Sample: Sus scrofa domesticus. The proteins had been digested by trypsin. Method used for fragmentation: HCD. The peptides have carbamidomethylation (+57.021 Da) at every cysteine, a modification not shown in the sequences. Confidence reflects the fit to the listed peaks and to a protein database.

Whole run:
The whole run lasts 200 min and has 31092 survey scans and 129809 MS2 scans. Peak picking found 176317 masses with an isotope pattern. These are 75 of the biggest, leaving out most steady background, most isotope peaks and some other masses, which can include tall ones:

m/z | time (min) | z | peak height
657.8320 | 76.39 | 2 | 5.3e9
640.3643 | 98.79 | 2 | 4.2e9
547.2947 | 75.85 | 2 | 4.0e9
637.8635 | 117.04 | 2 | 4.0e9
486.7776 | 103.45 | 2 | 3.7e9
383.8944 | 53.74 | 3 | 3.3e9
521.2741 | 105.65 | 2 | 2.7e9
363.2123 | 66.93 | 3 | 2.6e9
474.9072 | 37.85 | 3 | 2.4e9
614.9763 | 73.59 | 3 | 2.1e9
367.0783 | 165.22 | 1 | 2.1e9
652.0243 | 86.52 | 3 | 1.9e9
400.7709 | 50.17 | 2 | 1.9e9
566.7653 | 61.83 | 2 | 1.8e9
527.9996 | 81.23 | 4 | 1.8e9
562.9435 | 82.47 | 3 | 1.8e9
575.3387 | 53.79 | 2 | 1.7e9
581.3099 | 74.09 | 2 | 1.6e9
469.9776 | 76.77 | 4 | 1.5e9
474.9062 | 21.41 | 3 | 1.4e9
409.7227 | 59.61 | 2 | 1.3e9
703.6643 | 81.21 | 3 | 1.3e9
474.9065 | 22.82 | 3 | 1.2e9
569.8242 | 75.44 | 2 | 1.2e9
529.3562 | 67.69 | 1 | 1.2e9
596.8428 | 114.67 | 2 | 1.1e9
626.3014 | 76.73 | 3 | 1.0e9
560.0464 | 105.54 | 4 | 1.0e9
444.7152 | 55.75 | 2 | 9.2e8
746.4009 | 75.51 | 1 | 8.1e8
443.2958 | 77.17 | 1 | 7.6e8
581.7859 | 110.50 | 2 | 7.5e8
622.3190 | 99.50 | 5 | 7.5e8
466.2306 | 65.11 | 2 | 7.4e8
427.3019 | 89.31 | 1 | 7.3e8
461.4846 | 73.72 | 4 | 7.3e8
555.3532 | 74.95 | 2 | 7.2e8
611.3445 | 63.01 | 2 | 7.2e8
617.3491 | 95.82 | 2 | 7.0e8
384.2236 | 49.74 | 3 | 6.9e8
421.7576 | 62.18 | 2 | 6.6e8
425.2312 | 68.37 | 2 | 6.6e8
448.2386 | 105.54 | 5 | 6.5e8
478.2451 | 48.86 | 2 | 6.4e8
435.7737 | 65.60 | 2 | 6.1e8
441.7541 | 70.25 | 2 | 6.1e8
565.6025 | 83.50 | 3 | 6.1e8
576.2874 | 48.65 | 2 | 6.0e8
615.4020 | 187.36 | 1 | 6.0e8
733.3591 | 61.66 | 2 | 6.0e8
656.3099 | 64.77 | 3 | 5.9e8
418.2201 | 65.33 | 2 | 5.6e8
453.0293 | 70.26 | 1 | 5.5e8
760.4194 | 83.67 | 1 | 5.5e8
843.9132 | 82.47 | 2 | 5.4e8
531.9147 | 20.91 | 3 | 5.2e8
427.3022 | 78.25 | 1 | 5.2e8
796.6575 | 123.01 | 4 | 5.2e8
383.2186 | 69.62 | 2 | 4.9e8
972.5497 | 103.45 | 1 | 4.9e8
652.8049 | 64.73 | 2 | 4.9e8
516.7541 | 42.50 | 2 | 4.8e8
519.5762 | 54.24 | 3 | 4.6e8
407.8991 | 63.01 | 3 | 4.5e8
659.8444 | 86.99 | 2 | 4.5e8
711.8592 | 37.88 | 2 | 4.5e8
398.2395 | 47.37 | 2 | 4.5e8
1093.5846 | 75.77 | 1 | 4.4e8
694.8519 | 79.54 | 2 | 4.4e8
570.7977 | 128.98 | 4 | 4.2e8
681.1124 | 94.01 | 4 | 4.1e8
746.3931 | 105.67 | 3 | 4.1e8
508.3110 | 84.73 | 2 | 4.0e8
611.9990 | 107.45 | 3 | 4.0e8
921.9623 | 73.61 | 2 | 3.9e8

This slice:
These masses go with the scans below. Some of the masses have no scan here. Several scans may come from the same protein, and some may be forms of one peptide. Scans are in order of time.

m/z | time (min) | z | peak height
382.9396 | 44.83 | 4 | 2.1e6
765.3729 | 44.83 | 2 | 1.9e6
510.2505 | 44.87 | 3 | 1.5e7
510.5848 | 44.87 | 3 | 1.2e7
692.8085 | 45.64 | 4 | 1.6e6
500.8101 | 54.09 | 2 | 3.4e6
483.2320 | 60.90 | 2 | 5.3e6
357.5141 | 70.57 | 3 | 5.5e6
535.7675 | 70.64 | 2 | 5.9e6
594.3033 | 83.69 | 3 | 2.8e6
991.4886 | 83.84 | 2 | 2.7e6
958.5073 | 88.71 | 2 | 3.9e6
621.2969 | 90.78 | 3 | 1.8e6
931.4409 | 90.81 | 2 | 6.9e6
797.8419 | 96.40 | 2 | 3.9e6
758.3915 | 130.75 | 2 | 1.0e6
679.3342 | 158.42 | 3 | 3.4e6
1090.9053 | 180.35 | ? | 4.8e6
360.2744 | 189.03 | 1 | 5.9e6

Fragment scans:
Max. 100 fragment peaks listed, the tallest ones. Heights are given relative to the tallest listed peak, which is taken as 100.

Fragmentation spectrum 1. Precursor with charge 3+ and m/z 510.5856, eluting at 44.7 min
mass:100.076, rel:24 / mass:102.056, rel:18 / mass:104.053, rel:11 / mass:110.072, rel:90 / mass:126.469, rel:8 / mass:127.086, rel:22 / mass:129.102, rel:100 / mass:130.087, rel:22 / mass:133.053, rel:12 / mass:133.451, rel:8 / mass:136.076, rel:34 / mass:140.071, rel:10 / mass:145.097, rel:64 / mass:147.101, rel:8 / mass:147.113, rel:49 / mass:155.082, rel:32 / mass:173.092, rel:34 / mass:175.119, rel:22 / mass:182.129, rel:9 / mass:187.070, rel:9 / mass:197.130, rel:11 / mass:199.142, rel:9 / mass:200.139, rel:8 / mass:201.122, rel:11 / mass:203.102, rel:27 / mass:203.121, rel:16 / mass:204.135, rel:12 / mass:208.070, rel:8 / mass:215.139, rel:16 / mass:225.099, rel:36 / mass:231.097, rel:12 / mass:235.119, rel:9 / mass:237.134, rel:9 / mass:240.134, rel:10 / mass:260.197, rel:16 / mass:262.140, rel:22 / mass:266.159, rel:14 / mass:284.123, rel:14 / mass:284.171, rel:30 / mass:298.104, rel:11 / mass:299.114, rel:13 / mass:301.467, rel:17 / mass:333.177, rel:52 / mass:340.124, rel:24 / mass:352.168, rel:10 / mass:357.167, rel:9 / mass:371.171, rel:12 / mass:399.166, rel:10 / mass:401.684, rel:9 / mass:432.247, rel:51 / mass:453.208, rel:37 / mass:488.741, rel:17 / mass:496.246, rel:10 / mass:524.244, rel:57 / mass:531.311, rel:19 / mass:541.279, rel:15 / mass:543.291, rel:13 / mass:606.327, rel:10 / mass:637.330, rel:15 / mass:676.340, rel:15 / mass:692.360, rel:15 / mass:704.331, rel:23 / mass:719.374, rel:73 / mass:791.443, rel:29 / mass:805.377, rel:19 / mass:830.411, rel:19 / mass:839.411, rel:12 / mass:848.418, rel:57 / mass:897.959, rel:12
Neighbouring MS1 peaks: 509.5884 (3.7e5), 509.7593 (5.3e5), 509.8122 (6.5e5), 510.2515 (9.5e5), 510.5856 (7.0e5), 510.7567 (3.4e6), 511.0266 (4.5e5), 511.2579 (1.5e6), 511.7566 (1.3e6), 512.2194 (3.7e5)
Candidate: SHDLAISTYQEHK picked at isotope +1 (firm)
Annotation: y1 at 147.113; y2 at 284.171; y4 at 541.279; y5 at 704.331; y6 at 805.377; b2 at 225.099; b3 at 340.124; b4 at 453.208; b5 at 524.244; b6 at 637.330; y1-H2O at 129.102; y1-NH3 at 130.087; y2-H2O at 266.159; imm. E at 102.056; imm. H at 110.072; imm. Y at 136.076

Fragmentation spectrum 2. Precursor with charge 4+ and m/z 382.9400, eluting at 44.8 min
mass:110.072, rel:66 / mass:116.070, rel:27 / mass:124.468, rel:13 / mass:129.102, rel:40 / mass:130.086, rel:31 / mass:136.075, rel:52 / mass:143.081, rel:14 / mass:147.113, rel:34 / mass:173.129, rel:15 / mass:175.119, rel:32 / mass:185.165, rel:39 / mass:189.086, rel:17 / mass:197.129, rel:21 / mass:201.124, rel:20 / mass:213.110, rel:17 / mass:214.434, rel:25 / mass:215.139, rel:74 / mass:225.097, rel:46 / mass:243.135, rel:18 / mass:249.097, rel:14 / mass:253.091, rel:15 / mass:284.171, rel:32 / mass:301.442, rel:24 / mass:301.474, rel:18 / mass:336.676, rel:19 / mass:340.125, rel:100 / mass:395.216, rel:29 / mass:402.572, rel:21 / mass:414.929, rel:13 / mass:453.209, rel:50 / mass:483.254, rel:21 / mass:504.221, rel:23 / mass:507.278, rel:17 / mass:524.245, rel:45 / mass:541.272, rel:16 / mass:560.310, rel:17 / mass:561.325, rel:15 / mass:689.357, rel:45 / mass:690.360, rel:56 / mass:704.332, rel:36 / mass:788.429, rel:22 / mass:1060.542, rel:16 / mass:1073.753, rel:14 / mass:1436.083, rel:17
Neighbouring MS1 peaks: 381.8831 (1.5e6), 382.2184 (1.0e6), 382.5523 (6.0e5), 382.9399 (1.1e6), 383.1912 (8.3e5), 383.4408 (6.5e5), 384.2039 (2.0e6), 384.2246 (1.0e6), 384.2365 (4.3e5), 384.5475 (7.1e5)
Candidate: SHDLAISTYQEHK (firm)
Annotation: y1 at 147.113; y2 at 284.171; y4 at 541.272; y5 at 704.332; b2 at 225.097; b3 at 340.125; b4 at 453.209; b5 at 524.245; y1-H2O at 129.102; y1-NH3 at 130.086; imm. H at 110.072; imm. Y at 136.075

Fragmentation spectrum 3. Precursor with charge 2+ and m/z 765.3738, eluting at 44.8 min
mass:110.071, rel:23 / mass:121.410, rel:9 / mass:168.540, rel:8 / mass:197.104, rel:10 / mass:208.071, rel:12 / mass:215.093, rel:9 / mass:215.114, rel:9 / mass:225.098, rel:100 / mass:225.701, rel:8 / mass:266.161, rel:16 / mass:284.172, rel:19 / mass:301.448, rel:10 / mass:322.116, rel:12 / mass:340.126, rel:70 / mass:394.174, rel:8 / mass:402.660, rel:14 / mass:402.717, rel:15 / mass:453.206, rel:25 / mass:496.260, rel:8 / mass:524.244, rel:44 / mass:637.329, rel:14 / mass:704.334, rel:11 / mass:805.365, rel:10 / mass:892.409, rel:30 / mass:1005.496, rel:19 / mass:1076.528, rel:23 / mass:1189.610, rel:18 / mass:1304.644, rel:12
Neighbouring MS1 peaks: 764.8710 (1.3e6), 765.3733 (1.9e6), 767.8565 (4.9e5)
Candidate: SHDLAISTYQEHK picked at isotope +1 (firm)
Annotation: y2 at 284.172; y5 at 704.334; y7 at 892.409; y8 at 1005.496; y9 at 1076.528; y10 at 1189.610; y11 at 1304.644; b2 at 225.098; b3 at 340.126; b4 at 453.206; b5 at 524.244; b6 at 637.329; y2-H2O at 266.161; b3-H2O at 322.116; a2 at 197.104; imm. H at 110.071

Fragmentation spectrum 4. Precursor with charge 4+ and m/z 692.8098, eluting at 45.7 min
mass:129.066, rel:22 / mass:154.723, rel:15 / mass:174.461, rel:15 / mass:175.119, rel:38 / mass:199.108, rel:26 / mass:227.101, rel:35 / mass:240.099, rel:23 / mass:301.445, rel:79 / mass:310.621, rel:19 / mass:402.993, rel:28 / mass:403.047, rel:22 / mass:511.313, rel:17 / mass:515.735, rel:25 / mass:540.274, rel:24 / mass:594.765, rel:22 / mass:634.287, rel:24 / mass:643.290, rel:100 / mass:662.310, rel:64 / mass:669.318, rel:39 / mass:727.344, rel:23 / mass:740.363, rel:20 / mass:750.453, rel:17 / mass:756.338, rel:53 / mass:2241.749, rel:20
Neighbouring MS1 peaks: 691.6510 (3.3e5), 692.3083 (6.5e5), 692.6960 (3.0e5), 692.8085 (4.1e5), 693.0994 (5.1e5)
Candidate: EQEEAPKGEGAEPEPSAPEADDDGRR picked at isotope +2 (tentative)
Annotation: y1 at 175.119; y9^2+ at 515.735; y11^2+ at 594.765; y12^2+ at 643.290; y14^2+ at 756.338; y21^3+ at 727.344; y12-H2O^2+ at 634.287; b2-H2O at 240.099; internal PKGEGA at 540.274

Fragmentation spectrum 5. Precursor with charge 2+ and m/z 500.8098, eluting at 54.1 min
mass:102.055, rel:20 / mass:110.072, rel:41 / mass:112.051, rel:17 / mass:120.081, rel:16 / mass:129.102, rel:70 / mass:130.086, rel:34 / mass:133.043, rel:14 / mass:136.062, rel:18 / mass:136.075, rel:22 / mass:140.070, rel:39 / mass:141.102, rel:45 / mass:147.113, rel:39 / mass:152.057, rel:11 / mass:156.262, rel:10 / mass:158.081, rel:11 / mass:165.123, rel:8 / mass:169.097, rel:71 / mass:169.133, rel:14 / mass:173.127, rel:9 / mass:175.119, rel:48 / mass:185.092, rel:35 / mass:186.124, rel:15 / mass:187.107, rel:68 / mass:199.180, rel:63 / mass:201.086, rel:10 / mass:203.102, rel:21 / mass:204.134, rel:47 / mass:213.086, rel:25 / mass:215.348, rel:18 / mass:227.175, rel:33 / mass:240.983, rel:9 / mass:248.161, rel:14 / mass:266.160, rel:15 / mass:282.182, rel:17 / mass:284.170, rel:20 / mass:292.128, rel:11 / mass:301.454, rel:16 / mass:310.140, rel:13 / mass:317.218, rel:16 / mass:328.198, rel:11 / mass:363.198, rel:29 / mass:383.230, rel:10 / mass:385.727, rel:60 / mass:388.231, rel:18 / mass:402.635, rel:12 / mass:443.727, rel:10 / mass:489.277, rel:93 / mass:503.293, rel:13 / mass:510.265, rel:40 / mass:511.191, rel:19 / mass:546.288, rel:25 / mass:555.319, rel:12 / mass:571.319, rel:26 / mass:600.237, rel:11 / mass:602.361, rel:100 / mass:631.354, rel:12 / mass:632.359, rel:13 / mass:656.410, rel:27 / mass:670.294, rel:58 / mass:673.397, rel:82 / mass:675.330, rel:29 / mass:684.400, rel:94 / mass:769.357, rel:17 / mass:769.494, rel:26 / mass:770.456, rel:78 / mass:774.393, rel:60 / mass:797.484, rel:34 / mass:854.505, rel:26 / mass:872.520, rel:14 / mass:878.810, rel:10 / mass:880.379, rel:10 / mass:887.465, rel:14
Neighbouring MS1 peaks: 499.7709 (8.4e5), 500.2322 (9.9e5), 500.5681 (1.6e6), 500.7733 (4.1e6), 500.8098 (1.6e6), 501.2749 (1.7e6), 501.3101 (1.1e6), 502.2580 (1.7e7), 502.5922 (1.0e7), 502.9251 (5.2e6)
Candidate: RLEATLIGK (fair)
Annotation: y1 at 147.113; y2 at 204.134; y3 at 317.218; b5 at 571.319; b6 at 684.400; b7 at 797.484; b8 at 854.505; y1-H2O at 129.102; y1-NH3 at 130.086; y2-H2O at 186.124; y2-NH3 at 187.107; a6 at 656.410; a7 at 769.494; imm. E at 102.055

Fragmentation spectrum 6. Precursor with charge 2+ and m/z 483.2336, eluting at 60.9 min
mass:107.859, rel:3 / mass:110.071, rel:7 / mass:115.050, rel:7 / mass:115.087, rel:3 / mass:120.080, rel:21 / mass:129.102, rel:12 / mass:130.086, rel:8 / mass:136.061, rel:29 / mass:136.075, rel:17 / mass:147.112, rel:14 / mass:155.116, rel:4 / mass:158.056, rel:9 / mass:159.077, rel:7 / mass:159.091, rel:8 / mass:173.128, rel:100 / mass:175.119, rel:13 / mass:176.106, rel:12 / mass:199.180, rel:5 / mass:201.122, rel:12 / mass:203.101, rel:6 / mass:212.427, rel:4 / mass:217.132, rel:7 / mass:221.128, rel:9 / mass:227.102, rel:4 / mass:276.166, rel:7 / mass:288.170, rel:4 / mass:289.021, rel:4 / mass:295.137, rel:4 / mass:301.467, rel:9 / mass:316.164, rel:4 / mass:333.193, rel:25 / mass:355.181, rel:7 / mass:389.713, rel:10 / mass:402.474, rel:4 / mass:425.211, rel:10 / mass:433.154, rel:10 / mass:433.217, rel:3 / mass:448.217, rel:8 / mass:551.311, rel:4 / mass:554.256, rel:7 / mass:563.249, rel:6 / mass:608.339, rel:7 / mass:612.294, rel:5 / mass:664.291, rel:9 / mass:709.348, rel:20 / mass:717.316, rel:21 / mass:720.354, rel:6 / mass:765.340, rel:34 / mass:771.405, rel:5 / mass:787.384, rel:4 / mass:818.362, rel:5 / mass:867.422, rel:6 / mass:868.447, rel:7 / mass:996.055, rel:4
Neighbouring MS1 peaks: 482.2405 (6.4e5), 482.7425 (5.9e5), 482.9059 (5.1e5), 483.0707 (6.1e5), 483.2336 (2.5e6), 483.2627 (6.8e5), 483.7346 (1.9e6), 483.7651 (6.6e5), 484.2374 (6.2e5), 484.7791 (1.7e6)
Candidate: SITTDDWK (firm)
Annotation: y1 at 147.112; y2 at 333.193; y3 at 448.217; y4 at 563.249; y5 at 664.291; y6 at 765.340; b2 at 201.122; y1-H2O at 129.102; y1-NH3 at 130.086; y2-NH3 at 316.164; a2 at 173.128; internal TTDD at 433.154; imm. W at 159.091
Likely also present: FTYEYSR [z=2] - y1 at 175.119; y3 at 425.211; y4 at 554.256; y5 at 717.316; y6 at 818.362

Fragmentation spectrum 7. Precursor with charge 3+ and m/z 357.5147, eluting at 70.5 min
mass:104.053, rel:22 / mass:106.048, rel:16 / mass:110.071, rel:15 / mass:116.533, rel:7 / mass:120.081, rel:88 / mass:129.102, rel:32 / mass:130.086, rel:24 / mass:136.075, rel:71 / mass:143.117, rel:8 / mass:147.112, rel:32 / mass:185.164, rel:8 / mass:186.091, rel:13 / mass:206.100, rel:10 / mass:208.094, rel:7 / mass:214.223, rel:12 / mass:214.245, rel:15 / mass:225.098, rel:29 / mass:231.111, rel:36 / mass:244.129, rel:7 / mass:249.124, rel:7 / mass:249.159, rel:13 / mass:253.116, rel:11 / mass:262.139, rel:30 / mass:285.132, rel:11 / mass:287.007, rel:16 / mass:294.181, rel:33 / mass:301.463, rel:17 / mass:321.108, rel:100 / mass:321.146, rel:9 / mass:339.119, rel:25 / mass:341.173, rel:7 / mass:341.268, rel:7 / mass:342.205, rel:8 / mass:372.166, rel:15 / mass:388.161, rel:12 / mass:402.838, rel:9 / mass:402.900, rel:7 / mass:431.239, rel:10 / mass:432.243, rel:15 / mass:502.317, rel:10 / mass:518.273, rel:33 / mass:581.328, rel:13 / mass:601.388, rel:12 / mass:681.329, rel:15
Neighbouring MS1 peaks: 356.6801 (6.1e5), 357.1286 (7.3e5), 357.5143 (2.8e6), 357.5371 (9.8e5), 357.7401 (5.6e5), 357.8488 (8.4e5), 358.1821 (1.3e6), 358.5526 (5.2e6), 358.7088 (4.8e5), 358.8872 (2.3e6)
Candidate: EFLYSHFK (firm)
Annotation: y1 at 147.112; y2 at 294.181; y3 at 431.239; y4 at 518.273; y5 at 681.329; y5^2+ at 341.173; y1-H2O at 129.102; y1-NH3 at 130.086; a2 at 249.124; internal SHF at 372.166; internal YSH at 388.161; imm. H at 110.071; imm. F at 120.081; imm. Y at 136.075

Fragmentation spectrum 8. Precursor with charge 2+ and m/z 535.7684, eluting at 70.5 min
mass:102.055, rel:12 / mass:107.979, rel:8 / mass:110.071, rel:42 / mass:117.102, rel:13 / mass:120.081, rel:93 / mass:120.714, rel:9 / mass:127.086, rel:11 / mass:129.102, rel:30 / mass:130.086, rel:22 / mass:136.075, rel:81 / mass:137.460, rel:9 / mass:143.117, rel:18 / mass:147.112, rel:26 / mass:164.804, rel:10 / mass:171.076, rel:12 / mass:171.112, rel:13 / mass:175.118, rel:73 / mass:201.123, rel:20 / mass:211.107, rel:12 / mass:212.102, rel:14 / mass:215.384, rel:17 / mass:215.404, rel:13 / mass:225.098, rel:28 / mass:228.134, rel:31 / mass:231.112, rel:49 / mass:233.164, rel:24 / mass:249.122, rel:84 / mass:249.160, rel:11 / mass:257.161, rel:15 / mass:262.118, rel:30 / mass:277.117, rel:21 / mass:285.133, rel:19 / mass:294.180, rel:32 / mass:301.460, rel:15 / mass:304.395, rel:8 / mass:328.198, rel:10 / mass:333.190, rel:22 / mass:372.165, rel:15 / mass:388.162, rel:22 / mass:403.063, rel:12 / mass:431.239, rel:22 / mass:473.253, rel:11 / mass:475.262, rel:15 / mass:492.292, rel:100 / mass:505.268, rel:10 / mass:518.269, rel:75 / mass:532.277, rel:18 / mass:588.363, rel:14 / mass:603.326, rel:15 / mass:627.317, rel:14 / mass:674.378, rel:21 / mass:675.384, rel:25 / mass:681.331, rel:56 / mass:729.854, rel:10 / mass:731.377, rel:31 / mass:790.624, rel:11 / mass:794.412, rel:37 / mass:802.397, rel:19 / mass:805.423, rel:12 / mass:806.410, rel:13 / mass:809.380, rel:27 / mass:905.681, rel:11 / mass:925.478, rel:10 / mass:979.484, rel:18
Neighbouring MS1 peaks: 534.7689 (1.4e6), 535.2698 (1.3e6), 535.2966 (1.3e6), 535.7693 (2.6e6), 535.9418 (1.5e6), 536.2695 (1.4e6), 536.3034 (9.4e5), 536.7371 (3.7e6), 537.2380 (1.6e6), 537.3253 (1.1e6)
The same neutral mass as scan 7, in a different charge state and at about the same time. Recurring here: that scan's y1, y2, y3, y4 and y5.
Candidate: EFLYSHFK (firm)
Annotation: y1 at 147.112; y2 at 294.180; y3 at 431.239; y4 at 518.269; y5 at 681.331; y6 at 794.412; b2 at 277.117; y1-H2O at 129.102; y1-NH3 at 130.086; a1 at 102.055; a2 at 249.122; internal SHF at 372.165; internal YSH at 388.162; imm. H at 110.071; imm. F at 120.081; imm. Y at 136.075

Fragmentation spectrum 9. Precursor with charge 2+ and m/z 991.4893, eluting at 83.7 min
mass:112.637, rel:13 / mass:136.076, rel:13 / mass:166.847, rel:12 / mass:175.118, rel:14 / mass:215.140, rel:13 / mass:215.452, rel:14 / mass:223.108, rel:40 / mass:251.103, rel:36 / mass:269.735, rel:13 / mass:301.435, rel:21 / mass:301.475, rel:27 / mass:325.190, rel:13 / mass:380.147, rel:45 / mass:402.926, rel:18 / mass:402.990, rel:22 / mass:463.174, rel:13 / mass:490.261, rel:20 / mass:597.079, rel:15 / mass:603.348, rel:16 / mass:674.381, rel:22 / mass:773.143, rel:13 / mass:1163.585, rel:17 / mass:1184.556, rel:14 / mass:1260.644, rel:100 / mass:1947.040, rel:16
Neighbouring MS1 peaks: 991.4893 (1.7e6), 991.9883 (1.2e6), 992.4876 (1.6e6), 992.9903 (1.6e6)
Candidate: SYELTQPSSESVALGNTAK (good)
Annotation: y5 at 490.261; y6 at 603.348; y7 at 674.381; y12 at 1163.585; y13 at 1260.644; b2 at 251.103; b3 at 380.147; a2 at 223.108; internal LT at 215.140; imm. Y at 136.076

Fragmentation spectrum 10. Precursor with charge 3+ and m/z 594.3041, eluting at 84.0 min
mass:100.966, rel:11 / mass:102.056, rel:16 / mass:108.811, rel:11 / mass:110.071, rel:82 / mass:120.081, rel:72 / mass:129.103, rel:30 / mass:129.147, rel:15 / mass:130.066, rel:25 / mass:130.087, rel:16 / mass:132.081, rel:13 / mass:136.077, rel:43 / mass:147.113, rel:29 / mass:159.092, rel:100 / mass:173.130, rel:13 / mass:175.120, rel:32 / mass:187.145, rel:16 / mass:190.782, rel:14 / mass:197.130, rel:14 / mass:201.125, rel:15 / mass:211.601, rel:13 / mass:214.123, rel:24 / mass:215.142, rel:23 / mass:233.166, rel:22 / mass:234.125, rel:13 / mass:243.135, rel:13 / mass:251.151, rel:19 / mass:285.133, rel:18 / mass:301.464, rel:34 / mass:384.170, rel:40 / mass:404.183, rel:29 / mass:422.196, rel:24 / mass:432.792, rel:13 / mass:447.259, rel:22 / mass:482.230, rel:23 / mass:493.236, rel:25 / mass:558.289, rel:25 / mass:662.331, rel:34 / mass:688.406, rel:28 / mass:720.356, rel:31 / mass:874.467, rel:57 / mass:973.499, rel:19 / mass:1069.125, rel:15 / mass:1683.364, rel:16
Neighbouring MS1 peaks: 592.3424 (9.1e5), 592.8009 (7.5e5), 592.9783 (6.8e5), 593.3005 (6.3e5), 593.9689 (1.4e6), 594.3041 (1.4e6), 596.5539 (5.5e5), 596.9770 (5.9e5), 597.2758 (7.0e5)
Candidate: HFHALGGWGELQNSVK picked at isotope +1 (firm)
Annotation: y1 at 147.113; y4 at 447.259; y6 at 688.406; y8 at 874.467; b2 at 285.133; b3 at 422.196; b3^2+ at 211.601; b4 at 493.236; b7 at 720.356; b9^2+ at 482.230; y1-H2O at 129.103; y1-NH3 at 130.087; y5-NH3 at 558.289; b3-H2O at 404.183; internal EL-CO at 215.142; internal EL at 243.135; imm. E at 102.056; imm. H at 110.071; imm. F at 120.081; imm. W at 159.092

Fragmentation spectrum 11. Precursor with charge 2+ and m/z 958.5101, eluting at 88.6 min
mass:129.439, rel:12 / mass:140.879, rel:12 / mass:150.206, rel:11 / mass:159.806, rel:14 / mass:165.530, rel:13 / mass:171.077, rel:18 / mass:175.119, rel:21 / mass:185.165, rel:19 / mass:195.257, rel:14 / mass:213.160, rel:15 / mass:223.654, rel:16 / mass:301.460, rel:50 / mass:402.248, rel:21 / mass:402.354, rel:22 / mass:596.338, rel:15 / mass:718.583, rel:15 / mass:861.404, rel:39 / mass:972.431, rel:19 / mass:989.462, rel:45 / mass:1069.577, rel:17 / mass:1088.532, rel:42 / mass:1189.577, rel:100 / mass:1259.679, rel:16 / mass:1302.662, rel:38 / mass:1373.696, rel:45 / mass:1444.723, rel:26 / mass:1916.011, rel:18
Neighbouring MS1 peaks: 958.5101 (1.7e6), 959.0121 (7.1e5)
Candidate: VLTGTAALTVQSQEDNLR (firm)
Annotation: y1 at 175.119; y3 at 402.248; y7 at 861.404; y8 at 989.462; y9 at 1088.532; y10 at 1189.577; y11 at 1302.662; y12 at 1373.696; y13 at 1444.723; b2 at 213.160; y8-NH3 at 972.431; b7-H2O at 596.338; a2 at 185.165; precursor at 1916.011

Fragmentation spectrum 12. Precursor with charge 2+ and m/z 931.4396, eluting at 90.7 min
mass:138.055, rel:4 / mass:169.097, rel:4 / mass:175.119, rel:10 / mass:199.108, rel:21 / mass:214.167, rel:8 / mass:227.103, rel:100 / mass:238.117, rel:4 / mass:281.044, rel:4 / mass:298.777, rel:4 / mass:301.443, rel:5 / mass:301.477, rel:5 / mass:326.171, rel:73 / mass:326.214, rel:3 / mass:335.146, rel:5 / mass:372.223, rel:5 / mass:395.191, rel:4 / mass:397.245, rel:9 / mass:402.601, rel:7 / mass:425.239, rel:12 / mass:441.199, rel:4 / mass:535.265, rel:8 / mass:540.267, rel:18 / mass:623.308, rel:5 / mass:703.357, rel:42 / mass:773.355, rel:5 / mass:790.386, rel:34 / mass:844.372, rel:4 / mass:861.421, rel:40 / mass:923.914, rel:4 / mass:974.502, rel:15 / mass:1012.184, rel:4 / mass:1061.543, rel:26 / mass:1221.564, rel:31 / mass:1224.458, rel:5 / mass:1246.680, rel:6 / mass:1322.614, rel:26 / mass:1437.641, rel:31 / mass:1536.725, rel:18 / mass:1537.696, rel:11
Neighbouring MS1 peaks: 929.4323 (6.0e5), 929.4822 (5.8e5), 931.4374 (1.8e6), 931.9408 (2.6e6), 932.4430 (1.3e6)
Candidate: PEVVDTCSLASPASICR (firm)
Annotation: y1 at 175.119; y2 at 335.146; y4 at 535.265; y6 at 703.357; y7 at 790.386; y8 at 861.421; y9 at 974.502; y10 at 1061.543; y11 at 1221.564; y12 at 1322.614; y13 at 1437.641; y14 at 1536.725; b2 at 227.103; b3 at 326.171; b4 at 425.239; b5 at 540.267; y7-NH3 at 773.355; b6-H2O at 623.308; a2 at 199.108; a4 at 397.245; internal PA at 169.097

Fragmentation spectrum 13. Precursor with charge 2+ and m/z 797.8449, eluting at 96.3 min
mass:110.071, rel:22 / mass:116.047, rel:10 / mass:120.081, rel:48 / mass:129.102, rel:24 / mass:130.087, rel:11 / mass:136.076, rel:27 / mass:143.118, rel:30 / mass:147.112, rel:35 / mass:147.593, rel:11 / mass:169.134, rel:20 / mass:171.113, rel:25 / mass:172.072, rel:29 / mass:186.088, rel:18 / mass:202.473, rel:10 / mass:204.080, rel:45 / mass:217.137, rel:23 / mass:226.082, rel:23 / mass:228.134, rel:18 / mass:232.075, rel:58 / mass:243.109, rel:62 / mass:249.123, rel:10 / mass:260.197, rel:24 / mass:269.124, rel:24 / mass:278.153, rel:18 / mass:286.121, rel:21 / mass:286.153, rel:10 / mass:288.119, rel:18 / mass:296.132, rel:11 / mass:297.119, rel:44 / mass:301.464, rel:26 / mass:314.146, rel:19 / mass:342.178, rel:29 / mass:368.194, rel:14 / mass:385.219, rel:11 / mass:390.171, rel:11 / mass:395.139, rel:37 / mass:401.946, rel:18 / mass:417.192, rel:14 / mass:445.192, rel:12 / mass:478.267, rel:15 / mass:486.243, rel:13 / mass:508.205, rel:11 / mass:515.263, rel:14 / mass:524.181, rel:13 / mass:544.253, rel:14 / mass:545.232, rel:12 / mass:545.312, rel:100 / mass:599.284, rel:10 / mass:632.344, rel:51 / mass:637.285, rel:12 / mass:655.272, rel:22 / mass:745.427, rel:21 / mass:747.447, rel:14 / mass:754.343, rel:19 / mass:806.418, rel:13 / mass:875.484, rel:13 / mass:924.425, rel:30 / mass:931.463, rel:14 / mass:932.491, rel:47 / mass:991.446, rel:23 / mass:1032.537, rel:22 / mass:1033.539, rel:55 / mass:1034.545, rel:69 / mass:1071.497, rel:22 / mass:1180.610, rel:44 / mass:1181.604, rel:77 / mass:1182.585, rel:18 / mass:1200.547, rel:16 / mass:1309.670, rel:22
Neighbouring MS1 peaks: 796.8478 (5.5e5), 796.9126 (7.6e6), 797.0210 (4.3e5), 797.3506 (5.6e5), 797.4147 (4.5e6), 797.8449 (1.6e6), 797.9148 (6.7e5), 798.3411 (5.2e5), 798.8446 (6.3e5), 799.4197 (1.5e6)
Candidate: CAYEFSETESMLK (firm)
Annotation: y1 at 147.112; y2 at 260.197; y4 at 478.267; y8 at 924.425; y9 at 1071.497; y10 at 1200.547; b2 at 232.075; b3 at 395.139; b4 at 524.181; y1-H2O at 129.102; y1-NH3 at 130.087; a2 at 204.080; imm. F at 120.081; imm. Y at 136.076
Likely also present: VANGAFTGEISPGMIK [z=2] - b2 at 171.113; b4 at 342.178; y5 at 545.312; y6 at 632.344; y7 at 745.427; y10 at 1032.537

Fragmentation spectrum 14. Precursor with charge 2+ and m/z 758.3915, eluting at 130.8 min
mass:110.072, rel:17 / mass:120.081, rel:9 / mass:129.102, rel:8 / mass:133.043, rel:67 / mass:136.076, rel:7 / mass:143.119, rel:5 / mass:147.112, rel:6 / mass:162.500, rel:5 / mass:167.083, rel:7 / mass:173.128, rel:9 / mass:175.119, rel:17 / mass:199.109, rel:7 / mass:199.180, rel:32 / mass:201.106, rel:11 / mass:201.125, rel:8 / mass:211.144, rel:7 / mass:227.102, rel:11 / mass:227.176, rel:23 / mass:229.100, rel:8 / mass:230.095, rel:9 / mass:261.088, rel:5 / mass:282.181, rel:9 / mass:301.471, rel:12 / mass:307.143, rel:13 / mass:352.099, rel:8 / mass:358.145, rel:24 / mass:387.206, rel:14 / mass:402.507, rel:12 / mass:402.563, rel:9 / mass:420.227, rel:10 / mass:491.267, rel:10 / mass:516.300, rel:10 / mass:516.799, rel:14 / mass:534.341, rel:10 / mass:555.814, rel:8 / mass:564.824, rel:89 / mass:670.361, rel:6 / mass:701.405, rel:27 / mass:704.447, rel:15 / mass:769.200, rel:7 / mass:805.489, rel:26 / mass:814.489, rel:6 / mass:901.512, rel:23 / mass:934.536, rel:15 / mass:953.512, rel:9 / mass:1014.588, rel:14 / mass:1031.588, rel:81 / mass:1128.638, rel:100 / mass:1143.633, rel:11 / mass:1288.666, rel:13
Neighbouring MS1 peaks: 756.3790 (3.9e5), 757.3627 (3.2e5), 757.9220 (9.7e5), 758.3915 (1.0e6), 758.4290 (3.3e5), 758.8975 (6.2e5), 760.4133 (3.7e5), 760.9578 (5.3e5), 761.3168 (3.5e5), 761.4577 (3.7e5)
Candidate: GSPMEISLPIALCK (good)
Annotation: y1 at 147.112; y2 at 307.143; y3 at 420.227; y4 at 491.267; y6 at 701.405; y7 at 814.489; y8 at 901.512; y9 at 1014.588; y10 at 1143.633; y1-H2O at 129.102; imm. C(cam) at 133.043

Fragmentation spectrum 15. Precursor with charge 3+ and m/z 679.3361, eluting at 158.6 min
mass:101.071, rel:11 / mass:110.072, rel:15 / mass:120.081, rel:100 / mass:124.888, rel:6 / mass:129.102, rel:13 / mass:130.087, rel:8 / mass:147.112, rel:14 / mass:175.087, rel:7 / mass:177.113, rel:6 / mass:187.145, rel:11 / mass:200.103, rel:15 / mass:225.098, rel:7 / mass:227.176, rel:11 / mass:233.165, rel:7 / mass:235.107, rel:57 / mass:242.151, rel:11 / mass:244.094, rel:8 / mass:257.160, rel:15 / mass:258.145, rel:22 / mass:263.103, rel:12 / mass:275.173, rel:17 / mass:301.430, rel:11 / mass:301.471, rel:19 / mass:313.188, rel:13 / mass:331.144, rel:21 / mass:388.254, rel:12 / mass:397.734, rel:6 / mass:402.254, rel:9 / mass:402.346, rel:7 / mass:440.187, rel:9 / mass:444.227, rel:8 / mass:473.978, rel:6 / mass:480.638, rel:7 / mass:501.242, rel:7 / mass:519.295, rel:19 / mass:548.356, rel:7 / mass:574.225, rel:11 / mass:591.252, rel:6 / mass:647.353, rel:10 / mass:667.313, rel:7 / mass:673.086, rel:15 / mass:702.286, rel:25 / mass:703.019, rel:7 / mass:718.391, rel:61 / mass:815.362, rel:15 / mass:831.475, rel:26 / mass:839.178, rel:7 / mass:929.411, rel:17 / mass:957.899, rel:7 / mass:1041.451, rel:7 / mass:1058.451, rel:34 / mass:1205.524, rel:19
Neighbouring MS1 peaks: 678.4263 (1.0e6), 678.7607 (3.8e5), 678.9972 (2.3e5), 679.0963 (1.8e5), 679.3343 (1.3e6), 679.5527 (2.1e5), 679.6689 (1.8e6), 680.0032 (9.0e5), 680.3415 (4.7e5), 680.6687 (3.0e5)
Candidate: DFSSHQLNEFLAQMLQK (firm)
Annotation: y1 at 147.112; y2 at 275.173; y3 at 388.254; y4 at 519.295; y5 at 647.353; y6 at 718.391; y7 at 831.475; b2 at 263.103; b5 at 574.225; b6 at 702.286; b7 at 815.362; b8 at 929.411; b9 at 1058.451; b10 at 1205.524; y1-H2O at 129.102; y1-NH3 at 130.087; y2-H2O at 257.160; y2-NH3 at 258.145; a2 at 235.107; internal AQ at 200.103; internal SH at 225.098; internal QL at 242.151; internal NE at 244.094; internal LAQ at 313.188; internal AQM at 331.144; internal SSHQ at 440.187; internal LAQM at 444.227; imm. Q at 101.071; imm. H at 110.072; imm. F at 120.081

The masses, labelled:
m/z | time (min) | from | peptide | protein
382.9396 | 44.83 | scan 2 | SHDLAISTYQEHK | AmpT
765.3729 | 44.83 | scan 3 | SHDLAISTYQEHK picked at isotope +1 | AmpT
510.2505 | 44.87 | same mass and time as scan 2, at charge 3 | SHDLAISTYQEHK | AmpT
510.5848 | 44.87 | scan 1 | SHDLAISTYQEHK picked at isotope +1 | AmpT
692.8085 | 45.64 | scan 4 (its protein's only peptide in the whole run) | EQEEAPKGEGAEPEPSAPEADDDGRR picked at isotope +2 (uncertain) | CPSF1, if the peptide is right (rests on one peptide)
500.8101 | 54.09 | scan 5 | RLEATLIGK (uncertain) | -
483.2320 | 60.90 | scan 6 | SITTDDWK | AmpT
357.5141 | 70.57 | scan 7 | EFLYSHFK | AmpT
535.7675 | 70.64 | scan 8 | EFLYSHFK | AmpT
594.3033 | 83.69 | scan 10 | HFHALGGWGELQNSVK picked at isotope +1 | AmpT
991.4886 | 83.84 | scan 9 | SYELTQPSSESVALGNTAK | Ig-like domain-containing protein (A0A8D0UM07)
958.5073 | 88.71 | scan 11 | VLTGTAALTVQSQEDNLR | AmpT
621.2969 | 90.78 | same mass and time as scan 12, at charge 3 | PEVVDTCSLASPASICR | AmpT
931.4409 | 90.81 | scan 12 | PEVVDTCSLASPASICR | AmpT
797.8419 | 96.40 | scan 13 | CAYEFSETESMLK | AmpT
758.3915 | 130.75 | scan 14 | GSPMEISLPIALCK | AmpT
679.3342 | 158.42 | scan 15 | DFSSHQLNEFLAQMLQK | AmpT
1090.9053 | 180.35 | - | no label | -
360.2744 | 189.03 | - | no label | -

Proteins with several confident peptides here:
- Scans 1, 2, 3, 6, 7, 8, 10, 11, 12, 13, 14 and 15: 9 peptides of Leukotriene A(4) hydrolase (AmpT, E0D7H7). These scans cover residues 2-18, 34-51, 84-97, 231-243, 340-355, 419-434, 494-510 and 581-593 of its 611 residues.